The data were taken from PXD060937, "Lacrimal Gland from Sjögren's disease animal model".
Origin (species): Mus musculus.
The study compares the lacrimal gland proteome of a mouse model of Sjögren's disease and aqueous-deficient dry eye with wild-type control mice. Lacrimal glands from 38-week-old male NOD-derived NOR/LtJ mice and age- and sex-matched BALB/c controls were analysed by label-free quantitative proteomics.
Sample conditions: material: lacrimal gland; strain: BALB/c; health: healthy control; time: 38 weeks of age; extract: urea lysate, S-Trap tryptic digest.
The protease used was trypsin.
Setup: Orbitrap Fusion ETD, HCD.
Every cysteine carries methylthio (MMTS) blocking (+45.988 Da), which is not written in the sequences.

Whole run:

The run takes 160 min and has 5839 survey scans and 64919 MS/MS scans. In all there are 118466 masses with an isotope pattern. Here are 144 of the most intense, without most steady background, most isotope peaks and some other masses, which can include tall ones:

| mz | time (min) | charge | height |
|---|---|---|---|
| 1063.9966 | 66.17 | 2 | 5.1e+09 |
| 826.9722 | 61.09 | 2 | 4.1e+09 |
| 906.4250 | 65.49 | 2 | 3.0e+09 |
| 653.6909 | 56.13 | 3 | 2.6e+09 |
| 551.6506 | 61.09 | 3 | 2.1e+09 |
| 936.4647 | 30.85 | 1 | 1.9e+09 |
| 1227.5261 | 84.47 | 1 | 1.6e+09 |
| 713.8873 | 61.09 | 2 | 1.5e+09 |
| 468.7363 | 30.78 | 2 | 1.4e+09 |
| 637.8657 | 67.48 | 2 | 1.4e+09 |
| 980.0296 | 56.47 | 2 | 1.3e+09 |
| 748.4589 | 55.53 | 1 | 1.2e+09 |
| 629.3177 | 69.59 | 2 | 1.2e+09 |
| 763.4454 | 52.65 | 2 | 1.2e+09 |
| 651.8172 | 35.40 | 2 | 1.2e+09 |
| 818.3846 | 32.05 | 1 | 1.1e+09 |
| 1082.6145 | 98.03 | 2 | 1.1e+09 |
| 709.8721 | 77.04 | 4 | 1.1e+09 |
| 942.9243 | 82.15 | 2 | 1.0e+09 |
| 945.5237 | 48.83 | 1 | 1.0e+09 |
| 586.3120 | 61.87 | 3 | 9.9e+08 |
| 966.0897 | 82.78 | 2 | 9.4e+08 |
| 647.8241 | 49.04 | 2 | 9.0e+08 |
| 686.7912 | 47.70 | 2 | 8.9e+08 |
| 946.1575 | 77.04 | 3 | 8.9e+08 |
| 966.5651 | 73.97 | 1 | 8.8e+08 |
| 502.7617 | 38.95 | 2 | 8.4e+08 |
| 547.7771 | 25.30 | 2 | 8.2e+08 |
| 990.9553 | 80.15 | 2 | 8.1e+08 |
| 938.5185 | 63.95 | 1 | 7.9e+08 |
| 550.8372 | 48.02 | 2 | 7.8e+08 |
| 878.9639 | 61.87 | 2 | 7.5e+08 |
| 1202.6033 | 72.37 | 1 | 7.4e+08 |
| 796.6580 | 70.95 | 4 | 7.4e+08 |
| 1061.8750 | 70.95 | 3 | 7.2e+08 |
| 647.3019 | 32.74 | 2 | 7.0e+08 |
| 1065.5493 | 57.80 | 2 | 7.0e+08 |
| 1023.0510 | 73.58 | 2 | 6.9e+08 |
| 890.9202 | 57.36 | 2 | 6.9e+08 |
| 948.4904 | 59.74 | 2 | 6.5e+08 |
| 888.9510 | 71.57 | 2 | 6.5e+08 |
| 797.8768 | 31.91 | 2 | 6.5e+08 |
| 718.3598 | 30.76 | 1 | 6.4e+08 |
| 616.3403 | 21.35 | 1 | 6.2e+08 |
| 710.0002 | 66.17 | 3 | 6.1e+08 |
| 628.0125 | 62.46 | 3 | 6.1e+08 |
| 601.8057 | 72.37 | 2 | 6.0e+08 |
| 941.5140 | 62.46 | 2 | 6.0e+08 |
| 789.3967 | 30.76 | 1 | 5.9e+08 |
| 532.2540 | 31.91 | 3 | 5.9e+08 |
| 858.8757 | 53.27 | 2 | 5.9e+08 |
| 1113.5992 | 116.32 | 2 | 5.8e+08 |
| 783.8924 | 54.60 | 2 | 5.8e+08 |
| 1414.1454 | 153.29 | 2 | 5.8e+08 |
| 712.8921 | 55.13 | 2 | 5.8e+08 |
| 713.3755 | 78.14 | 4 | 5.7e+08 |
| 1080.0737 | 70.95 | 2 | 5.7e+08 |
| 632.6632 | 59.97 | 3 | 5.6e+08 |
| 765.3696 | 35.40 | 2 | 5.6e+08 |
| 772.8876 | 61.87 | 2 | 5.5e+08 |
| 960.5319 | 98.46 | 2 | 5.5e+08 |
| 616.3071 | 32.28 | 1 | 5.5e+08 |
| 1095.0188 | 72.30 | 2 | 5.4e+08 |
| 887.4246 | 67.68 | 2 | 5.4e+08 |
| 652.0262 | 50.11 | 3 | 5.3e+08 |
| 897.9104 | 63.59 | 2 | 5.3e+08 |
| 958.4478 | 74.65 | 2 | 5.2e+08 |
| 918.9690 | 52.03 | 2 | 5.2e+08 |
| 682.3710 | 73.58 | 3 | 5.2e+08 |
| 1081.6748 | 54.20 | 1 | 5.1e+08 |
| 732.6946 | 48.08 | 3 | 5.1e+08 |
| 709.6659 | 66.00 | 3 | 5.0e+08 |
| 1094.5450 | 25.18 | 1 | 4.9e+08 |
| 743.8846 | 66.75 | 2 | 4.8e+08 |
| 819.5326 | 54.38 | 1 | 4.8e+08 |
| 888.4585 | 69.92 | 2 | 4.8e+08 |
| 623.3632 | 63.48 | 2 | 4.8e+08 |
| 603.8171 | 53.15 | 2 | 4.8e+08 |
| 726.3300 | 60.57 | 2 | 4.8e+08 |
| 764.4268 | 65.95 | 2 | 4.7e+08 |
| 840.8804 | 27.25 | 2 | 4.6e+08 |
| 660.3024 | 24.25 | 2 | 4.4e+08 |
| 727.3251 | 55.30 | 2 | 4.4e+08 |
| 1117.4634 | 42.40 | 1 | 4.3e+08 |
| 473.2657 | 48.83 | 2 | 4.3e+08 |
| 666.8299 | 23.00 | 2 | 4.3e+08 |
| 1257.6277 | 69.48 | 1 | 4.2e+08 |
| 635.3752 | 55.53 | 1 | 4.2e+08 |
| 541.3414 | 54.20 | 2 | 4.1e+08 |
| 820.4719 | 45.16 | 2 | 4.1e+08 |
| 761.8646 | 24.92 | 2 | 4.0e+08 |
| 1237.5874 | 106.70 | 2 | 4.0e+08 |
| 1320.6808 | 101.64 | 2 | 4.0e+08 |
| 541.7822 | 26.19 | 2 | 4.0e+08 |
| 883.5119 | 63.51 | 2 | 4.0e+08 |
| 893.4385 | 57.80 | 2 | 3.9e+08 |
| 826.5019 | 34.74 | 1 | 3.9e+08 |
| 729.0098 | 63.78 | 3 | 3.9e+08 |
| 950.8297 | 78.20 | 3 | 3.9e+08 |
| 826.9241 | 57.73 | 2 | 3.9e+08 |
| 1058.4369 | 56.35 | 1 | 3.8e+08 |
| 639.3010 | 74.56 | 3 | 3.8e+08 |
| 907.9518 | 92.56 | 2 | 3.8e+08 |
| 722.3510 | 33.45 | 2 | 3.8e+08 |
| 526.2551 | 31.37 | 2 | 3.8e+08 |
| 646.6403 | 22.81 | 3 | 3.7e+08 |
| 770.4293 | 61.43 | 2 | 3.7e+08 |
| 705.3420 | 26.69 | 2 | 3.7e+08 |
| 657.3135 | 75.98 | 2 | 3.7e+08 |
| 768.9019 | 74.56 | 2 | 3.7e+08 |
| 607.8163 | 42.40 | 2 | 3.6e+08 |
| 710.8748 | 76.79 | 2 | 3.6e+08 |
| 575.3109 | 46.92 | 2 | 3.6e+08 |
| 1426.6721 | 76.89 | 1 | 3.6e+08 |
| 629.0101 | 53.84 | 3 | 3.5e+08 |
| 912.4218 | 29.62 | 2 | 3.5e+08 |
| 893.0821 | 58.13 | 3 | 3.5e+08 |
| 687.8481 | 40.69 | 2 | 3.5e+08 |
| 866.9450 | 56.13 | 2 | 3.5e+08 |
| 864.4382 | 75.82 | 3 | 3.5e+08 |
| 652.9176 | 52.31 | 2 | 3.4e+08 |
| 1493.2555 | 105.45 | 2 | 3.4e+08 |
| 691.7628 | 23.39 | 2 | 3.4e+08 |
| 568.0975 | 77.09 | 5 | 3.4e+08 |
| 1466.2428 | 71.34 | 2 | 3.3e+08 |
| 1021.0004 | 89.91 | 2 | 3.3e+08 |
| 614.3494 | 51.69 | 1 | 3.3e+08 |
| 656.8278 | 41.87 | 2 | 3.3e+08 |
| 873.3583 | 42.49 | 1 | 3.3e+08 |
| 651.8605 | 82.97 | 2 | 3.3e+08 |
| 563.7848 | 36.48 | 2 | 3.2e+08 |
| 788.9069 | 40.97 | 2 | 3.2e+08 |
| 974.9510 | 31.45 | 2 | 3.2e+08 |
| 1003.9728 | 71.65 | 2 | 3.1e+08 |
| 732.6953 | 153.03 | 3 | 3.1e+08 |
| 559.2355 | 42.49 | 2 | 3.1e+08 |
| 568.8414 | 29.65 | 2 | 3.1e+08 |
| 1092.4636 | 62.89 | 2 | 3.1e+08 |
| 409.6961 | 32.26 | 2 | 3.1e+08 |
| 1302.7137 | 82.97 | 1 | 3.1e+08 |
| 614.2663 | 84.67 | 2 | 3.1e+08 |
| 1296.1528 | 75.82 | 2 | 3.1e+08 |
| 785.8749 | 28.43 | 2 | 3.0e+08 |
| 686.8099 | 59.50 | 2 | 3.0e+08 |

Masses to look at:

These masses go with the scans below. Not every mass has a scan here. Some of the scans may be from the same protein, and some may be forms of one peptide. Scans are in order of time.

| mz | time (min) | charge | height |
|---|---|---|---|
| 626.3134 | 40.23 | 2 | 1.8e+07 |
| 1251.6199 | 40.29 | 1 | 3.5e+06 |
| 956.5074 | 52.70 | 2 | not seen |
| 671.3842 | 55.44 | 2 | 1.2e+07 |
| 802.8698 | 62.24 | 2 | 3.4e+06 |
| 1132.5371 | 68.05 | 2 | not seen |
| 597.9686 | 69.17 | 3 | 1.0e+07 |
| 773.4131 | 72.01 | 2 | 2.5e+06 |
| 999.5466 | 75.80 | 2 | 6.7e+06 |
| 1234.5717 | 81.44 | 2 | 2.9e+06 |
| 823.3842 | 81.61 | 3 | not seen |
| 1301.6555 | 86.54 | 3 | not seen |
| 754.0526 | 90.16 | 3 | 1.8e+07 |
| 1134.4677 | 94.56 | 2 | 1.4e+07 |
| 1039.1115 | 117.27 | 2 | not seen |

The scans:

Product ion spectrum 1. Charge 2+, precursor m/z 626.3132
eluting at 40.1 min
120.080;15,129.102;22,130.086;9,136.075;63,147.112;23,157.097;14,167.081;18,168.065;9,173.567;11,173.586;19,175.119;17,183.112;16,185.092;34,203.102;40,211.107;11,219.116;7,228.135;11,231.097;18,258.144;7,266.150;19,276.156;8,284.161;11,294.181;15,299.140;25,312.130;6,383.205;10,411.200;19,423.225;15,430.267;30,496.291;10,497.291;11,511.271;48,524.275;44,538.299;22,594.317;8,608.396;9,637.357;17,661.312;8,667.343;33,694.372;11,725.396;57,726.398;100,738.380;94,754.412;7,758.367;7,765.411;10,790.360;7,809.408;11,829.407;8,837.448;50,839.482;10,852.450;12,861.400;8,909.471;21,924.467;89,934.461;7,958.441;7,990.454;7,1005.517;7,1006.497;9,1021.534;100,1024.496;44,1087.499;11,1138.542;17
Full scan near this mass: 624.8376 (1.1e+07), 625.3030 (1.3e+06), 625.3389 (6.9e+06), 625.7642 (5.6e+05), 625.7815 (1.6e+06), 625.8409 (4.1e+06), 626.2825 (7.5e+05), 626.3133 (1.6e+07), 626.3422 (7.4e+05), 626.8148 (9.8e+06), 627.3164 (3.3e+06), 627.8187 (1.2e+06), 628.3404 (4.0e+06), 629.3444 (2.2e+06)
Likeliest peptide: LNDGSQITFEK, 90%
Identified fragments: y1 147.112; y2 276.156; y3 423.225; y4 524.275; y5 637.357; y6 765.411; y7 852.450; y8 909.471; y9 1024.496; y10 1138.542; b2 228.135; b8 829.407; y1-H2O 129.102; y1-NH3 130.086; y2-H2O 258.144; y9-H2O 1006.497; b2-NH3 211.107; b10-H2O 1087.499; immonium F 120.080

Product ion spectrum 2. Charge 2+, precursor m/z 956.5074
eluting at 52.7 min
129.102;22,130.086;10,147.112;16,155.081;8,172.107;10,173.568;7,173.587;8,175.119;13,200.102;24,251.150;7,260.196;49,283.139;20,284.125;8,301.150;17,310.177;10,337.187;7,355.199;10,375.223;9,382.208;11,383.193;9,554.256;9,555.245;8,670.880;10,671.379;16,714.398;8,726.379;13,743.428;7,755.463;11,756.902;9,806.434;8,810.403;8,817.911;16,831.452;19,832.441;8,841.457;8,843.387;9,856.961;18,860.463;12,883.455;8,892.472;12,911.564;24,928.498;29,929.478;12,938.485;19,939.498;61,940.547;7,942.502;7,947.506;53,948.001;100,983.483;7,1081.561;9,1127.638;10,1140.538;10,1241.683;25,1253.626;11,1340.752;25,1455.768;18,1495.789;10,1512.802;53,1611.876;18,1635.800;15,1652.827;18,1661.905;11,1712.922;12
Likeliest peptide: QATVGDVNTDRPGLLDLK, 99%
Identified fragments: y1 147.112; y2 260.196; y3 375.223; y7 755.463; y8 911.564; y10 1127.638; y11 1241.683; y12 1340.752; y12^2+ 670.880; y13 1455.768; y14 1512.802; y14^2+ 756.902; y15 1611.876; y15^2+ 806.434; y16 1712.922; y16^2+ 856.961; y17^2+ 892.472; b2 200.102; b3 301.150; b16 1652.827; b17^2+ 883.455; y1-H2O 129.102; y1-NH3 130.086; b3-H2O 283.139; b3-NH3 284.125; b4-H2O 382.208; b4-NH3 383.193; b6-H2O 554.256; b6-NH3 555.245; b11-NH3 1140.538; b16-NH3 1635.800; b16-H2O^2+ 817.911; a2 172.107; prec-H2O^2+ 947.506; prec-NH3^2+ 948.001; internal PG 155.081; y12^2+ 13C 671.379

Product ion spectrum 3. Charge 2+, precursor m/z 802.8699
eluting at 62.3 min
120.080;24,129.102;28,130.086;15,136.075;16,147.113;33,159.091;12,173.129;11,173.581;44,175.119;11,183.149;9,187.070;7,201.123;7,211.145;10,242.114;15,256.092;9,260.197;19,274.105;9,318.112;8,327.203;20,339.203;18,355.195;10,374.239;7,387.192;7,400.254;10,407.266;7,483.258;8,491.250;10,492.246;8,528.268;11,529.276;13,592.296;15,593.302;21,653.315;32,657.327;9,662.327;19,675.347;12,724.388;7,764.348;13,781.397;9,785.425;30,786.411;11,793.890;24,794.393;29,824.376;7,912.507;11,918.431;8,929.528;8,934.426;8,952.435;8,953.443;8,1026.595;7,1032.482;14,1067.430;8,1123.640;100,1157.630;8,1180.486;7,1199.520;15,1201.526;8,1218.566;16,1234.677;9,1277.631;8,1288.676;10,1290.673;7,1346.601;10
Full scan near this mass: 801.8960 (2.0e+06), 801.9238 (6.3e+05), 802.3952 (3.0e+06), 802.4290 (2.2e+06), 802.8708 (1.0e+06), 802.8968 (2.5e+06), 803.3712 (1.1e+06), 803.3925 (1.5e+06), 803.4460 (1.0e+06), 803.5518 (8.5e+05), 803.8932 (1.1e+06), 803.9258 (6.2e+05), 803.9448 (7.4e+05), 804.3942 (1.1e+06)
Likeliest peptide: EGSIWNHQPCFLK, 99%
Identified fragments: y1 147.113; y2 260.197; y3 407.266; y5 653.315; y7 918.431; y8 1032.482; y9 1218.566; b2 187.070; b3 274.105; b4 387.192; b7 824.376; b8 952.435; y1-H2O 129.102; y1-NH3 130.086; y6-NH3 764.348; y9-NH3 1201.526; b3-H2O 256.092; b8-H2O 934.426; b10-H2O 1180.486; immonium F 120.080; immonium W 159.091; b8 13C 953.443
Probably co-isolated: GEMMDLQHGSLFLK, charge 2, m/z 803.39; its peaks: b3 318.112; y8 929.528; y10 1157.630; b11 1199.520; y11 1288.676

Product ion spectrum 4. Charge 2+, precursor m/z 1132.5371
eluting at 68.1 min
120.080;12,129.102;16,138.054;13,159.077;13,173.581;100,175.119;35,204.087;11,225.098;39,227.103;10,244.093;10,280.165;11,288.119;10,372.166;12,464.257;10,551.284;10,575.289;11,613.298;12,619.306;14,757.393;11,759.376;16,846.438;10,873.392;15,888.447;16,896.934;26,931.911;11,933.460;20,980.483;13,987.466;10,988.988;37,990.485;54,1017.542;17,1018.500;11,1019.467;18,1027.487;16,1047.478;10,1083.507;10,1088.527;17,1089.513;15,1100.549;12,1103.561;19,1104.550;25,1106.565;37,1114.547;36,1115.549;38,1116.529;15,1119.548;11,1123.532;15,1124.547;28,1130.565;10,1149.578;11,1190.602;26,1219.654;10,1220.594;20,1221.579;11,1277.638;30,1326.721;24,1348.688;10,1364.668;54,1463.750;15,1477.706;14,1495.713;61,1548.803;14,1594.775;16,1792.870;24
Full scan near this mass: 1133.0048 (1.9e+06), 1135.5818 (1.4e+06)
Likeliest peptide: SAEPSPTVMSSSLGSNLSELDR, 99%
Identified fragments: y1 175.119; y5 619.306; y7 846.438; y8 933.460; y9 990.485; y10 1103.561; y11 1190.602; y12 1277.638; y13 1364.668; y14 1495.713; y15 1594.775; y17 1792.870; y17^2+ 896.934; y19^2+ 988.988; b2 159.077; b3 288.119; y14-H2O 1477.706; y19-NH3^2+ 980.483; prec-H2O^2+ 1123.532; internal PSPTVM 613.298

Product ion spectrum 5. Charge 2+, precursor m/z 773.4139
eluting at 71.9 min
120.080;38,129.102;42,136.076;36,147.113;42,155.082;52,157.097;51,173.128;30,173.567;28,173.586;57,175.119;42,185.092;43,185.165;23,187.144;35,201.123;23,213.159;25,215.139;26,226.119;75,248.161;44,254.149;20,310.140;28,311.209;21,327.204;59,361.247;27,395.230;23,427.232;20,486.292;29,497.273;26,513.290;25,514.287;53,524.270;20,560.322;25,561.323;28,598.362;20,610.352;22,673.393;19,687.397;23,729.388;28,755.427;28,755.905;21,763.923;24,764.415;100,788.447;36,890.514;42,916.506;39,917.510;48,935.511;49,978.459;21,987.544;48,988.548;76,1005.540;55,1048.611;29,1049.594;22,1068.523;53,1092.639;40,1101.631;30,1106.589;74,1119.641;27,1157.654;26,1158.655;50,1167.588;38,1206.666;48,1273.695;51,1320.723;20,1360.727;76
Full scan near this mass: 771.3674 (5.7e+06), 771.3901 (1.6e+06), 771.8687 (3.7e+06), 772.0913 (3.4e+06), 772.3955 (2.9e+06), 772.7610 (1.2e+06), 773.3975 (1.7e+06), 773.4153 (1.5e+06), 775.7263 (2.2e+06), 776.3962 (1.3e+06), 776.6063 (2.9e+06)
Likeliest peptide: QPTLTDGMLEVITK, 99%
Identified fragments: y1 147.113; y2 248.161; y3 361.247; y8 890.514; y9 1005.540; y10 1106.589; y12 1320.723; b2 226.119; y1-H2O 129.102; y9-H2O 987.544; b3-NH3 310.140; b5-NH3 524.270; b10-H2O 1068.523; b11-H2O 1167.588; prec-H2O^2+ 764.415

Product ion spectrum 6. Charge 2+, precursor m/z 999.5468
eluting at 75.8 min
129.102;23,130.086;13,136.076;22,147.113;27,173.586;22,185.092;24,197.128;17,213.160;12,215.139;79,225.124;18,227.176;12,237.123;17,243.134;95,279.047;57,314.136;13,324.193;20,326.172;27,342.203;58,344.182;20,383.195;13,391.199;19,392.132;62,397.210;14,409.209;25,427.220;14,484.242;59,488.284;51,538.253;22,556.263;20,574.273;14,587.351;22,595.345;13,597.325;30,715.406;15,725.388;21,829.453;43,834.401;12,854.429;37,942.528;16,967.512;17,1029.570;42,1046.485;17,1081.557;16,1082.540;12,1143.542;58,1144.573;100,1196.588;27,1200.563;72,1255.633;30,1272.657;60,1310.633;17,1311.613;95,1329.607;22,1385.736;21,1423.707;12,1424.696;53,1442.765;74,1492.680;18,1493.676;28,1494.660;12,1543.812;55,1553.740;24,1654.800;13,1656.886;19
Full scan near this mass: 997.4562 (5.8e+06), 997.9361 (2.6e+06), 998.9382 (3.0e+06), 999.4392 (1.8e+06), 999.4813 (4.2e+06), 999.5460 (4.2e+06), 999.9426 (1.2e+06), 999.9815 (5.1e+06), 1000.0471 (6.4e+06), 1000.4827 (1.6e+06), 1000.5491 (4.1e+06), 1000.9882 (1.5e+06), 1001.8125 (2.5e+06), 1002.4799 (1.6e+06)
Likeliest peptide: ELVLTGLQDSLNQVNQVK, 99%
Identified fragments: y1 147.113; y4 488.284; y5 587.351; y6 715.406; y7 829.453; y8 942.528; y9 1029.570; y11 1272.657; y12 1385.736; y13 1442.765; y14 1543.812; y15 1656.886; b2 243.134; b3 342.203; y1-H2O 129.102; y1-NH3 130.086; y11-NH3 1255.633; b2-H2O 225.124; b3-H2O 324.193; b6-H2O 595.345; a2 215.139; internal LV 213.160

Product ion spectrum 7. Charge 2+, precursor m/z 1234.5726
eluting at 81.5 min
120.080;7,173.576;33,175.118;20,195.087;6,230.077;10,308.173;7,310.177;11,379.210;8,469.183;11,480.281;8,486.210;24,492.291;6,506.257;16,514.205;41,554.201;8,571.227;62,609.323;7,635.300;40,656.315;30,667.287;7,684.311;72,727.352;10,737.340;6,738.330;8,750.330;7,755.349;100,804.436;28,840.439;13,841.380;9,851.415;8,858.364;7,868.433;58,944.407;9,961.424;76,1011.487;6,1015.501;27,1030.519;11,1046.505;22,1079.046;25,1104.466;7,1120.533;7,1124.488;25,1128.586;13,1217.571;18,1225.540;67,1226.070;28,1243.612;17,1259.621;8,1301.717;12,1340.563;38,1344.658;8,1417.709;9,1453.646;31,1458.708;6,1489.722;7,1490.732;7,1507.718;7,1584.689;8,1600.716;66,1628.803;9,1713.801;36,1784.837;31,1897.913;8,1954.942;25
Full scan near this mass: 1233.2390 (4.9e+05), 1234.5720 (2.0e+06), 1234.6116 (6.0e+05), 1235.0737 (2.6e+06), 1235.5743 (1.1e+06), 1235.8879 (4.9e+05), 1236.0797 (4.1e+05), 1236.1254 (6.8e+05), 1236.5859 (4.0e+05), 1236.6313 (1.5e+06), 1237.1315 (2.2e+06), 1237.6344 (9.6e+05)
Likeliest peptide: DNFHGLAIFLDTYPNDETTER, 99%
Identified fragments: y1 175.118; y4 506.257; y5 635.300; y6 750.330; y8 961.424; y9 1124.488; y10 1225.540; y11 1340.563; y12 1453.646; y13 1600.716; y14 1713.801; y15 1784.837; y16 1897.913; y17 1954.942; y18^2+ 1046.505; b2 230.077; b4 514.205; b5 571.227; b6 684.311; b7 755.349; b8 868.433; b9 1015.501; b10 1128.586; b11 1243.612; b12 1344.658; b13 1507.718; b5-NH3 554.201; b6-NH3 667.287; b7-H2O 737.340; b13-H2O 1489.722; a4 486.210; a6 656.315; a7 727.352; a8 840.439; prec-NH3^2+ 1226.070; internal HG 195.087; internal HGL 308.173; internal HGLA 379.210; immonium F 120.080; b13-H2O 13C 1490.732

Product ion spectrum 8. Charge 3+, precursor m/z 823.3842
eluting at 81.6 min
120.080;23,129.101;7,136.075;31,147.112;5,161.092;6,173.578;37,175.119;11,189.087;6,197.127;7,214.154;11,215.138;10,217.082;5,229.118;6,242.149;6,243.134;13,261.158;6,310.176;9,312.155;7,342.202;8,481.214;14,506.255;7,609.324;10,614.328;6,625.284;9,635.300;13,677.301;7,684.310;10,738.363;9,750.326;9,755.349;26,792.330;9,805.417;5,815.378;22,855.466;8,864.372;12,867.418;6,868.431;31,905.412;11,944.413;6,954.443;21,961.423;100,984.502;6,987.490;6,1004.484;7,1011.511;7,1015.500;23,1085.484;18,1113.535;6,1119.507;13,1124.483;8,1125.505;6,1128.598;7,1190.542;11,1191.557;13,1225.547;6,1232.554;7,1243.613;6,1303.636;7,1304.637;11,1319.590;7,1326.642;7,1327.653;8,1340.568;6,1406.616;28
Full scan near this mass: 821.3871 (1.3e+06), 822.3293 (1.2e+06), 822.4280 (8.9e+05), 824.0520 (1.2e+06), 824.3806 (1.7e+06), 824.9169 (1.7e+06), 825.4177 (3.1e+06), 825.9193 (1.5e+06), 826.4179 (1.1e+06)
The same neutral mass as scan 7, in a different charge state and at about the same time. Shared peaks include scan 7's y1, y4, y5, y6, y8, y9, y10 and y11.
Likeliest peptide: DNFHGLAIFLDTYPNDETTER, 99%
Identified fragments: y1 175.119; y4 506.255; y5 635.300; y6 750.326; y7 864.372; y8 961.423; y8^2+ 481.214; y9 1124.483; y10 1225.547; y11 1340.568; b6 684.310; b7 755.349; b8 868.431; b9 1015.500; b11 1243.613; b12-H2O 1326.642; internal DT-CO 189.087; internal DT 217.082; internal LD 229.118; internal GLA 242.149; internal IF 261.158; immonium F 120.080; immonium Y 136.075; b12-H2O 13C 1327.653

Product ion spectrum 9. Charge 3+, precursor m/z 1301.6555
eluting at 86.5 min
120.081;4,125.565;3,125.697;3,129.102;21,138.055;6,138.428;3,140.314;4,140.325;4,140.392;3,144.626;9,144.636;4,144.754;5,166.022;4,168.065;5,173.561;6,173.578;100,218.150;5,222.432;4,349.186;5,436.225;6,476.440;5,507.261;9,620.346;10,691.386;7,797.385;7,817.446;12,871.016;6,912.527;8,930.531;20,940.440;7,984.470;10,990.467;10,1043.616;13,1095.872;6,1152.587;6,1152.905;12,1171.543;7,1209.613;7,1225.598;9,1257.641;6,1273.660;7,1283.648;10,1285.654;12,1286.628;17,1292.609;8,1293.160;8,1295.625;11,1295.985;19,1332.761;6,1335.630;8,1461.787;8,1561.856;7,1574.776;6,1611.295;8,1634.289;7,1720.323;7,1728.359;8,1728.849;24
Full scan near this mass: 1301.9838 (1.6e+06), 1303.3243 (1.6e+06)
Likeliest peptide: YGVKPHDIFEANDLFENTNHTQVQSTLLALASMAK, 90%
Identified fragments: y2 218.150; y3 349.186; y4 436.225; y5 507.261; y6 620.346; y7 691.386; y13 1332.761; y15 1561.856; y21^2+ 1152.587; y29^2+ 1611.295; y31^2+ 1728.359; b7 797.385; b11 1257.641; b20^2+ 1171.543; b23^2+ 1335.630; y1-H2O 129.102; b15-H2O 1728.849; prec-H2O^3+ 1295.625; prec-NH3^3+ 1295.985; immonium F 120.081

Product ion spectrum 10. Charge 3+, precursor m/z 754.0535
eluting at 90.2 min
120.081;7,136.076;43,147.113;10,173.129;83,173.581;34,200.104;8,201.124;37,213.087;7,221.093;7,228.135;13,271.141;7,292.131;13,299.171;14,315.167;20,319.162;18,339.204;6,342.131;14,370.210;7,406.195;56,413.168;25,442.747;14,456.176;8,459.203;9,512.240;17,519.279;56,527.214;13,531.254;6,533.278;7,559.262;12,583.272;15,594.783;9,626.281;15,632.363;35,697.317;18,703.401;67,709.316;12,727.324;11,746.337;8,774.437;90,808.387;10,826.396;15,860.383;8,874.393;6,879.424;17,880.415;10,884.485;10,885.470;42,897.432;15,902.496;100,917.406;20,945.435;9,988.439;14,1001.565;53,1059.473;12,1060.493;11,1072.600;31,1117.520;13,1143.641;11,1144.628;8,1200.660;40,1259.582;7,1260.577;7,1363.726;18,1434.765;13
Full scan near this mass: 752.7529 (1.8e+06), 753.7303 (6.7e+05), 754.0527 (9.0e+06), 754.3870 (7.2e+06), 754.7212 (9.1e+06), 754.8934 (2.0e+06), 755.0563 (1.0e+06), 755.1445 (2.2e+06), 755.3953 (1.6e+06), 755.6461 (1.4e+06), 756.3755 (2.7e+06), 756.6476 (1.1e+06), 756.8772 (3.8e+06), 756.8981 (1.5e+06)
Likeliest peptide: SINPDEAVAYGAAVQAAILSGDK, 99%
Identified fragments: y1 147.113; y3 319.162; y4 406.195; y5 519.279; y6 632.363; y7 703.401; y8 774.437; y9 902.496; y10 1001.565; y11 1072.600; y12 1143.641; y13 1200.660; y14 1363.726; y15 1434.765; b2 201.124; b3 315.167; b7 727.324; b8 826.396; b9 897.432; b10 1060.493; b11 1117.520; b13 1259.582; y9-H2O 884.485; y9-NH3 885.470; y9-H2O^2+ 442.747; b7-H2O 709.316; b8-H2O 808.387; b9-H2O 879.424; b9-NH3 880.415; a2 173.129; internal QA 200.104; internal PD 213.087; internal YG 221.093; internal IN 228.135; internal QAA 271.141; internal AYG 292.131; internal AVQ 299.171; internal PDE 342.131; internal AAVQ 370.210; internal PDEA 413.168; internal NPDE 456.176; internal PDEAV 512.240; internal PDEAVA 583.272; immonium Y 136.076; b13 13C 1260.577

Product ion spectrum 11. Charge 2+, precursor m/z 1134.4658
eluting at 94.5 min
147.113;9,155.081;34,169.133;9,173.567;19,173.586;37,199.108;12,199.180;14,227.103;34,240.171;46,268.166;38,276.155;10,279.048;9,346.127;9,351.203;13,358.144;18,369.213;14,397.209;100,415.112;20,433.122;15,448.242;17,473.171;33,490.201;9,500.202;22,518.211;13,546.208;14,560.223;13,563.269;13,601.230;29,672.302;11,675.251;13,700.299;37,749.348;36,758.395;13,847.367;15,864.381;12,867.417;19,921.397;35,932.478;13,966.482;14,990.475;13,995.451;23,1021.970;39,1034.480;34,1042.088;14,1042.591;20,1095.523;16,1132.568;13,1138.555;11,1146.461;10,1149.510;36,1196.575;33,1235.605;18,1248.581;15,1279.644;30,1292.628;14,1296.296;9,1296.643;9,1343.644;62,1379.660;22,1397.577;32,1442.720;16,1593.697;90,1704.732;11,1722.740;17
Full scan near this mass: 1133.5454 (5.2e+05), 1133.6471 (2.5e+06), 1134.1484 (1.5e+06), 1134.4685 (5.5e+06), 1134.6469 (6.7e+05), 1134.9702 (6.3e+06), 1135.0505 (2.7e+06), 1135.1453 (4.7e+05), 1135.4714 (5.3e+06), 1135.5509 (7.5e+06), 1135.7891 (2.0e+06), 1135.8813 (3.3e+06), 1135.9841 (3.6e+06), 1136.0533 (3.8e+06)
Likeliest peptide: ECPGIEPVCVDLGDWDATEK, 99%
Identified fragments: y1 147.113; y2 276.155; y4 448.242; y5 563.269; y6 749.348; y7 864.381; y8 921.397; y9 1034.480; y10 1149.510; y11 1248.581; y12 1397.577; y14 1593.697; y15 1722.740; y18^2+ 995.451; b2 279.048; b4 433.122; b5 546.208; b6 675.251; y15-H2O 1704.732; b4-H2O 415.112; a5 518.211; internal PGI 268.166; internal PVC 346.127; internal PGIE 397.209; internal PVCVD 560.223

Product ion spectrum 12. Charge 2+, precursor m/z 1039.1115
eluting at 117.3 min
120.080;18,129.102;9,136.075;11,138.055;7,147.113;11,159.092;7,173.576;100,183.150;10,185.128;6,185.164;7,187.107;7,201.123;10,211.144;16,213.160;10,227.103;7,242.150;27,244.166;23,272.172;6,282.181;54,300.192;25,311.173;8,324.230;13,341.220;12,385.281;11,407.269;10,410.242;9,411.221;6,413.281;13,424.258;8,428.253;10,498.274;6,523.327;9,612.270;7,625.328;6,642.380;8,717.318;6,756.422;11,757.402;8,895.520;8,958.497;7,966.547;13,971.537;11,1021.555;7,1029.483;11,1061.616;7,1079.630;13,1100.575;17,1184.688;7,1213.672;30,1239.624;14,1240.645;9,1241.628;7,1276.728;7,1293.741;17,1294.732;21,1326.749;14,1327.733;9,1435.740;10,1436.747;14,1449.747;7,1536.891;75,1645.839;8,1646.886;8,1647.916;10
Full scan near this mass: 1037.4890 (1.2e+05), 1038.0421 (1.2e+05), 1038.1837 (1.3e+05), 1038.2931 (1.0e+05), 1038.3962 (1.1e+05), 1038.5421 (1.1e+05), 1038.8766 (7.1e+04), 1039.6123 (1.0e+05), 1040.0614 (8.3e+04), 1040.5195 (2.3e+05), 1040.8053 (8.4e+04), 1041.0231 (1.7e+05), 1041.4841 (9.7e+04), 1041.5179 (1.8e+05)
Likeliest peptide: LSVLQPLILETLDALVDPK, 99%
Identified fragments: y1 147.113; y2 244.166; y6 642.380; y7 757.402; y9 971.537; y10 1100.575; y11 1213.672; y12 1326.749; y14 1536.891; b2 201.123; b3 300.192; b4 413.281; y1-H2O 129.102; y15-NH3 1647.916; b3-H2O 282.181; b5-H2O 523.327; a4 385.281; internal PLI 324.230; internal VLQ 341.220; internal SVLQ 428.253

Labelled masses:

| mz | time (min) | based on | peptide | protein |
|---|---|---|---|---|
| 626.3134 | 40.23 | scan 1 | LNDGSQITFEK | - |
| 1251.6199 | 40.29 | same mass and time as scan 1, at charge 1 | LNDGSQITFEK | - |
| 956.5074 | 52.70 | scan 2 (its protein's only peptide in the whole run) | QATVGDVNTDRPGLLDLK | Dbi (rests on one peptide) |
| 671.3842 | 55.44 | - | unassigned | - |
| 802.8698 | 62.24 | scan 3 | EGSIWNHQPCFLK | Lman2 |
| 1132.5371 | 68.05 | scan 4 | SAEPSPTVMSSSLGSNLSELDR | Pxn |
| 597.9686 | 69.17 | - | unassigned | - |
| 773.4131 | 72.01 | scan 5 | QPTLTDGMLEVITK | Ttc39a |
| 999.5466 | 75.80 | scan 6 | ELVLTGLQDSLNQVNQVK | Clip1 |
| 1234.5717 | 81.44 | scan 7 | DNFHGLAIFLDTYPNDETTER | Lman2 |
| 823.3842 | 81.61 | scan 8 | DNFHGLAIFLDTYPNDETTER | Lman2 |
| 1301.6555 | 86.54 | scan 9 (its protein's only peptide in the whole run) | YGVKPHDIFEANDLFENTNHTQVQSTLLALASMAK | Cnn1 (rests on one peptide) |
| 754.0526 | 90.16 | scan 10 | SINPDEAVAYGAAVQAAILSGDK | Hspa8 |
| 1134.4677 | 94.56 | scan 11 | ECPGIEPVCVDLGDWDATEK | Cbr2 |
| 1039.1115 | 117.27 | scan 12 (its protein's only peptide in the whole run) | LSVLQPLILETLDALVDPK | Mrs2 (rests on one peptide) |

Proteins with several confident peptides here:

- Scans 3, 7 and 8: 2 peptides of Vesicular integral-membrane protein VIP36 (Lman2, Q9DBH5). These scans cover residues 100-112 and 154-174 of its 358 residues.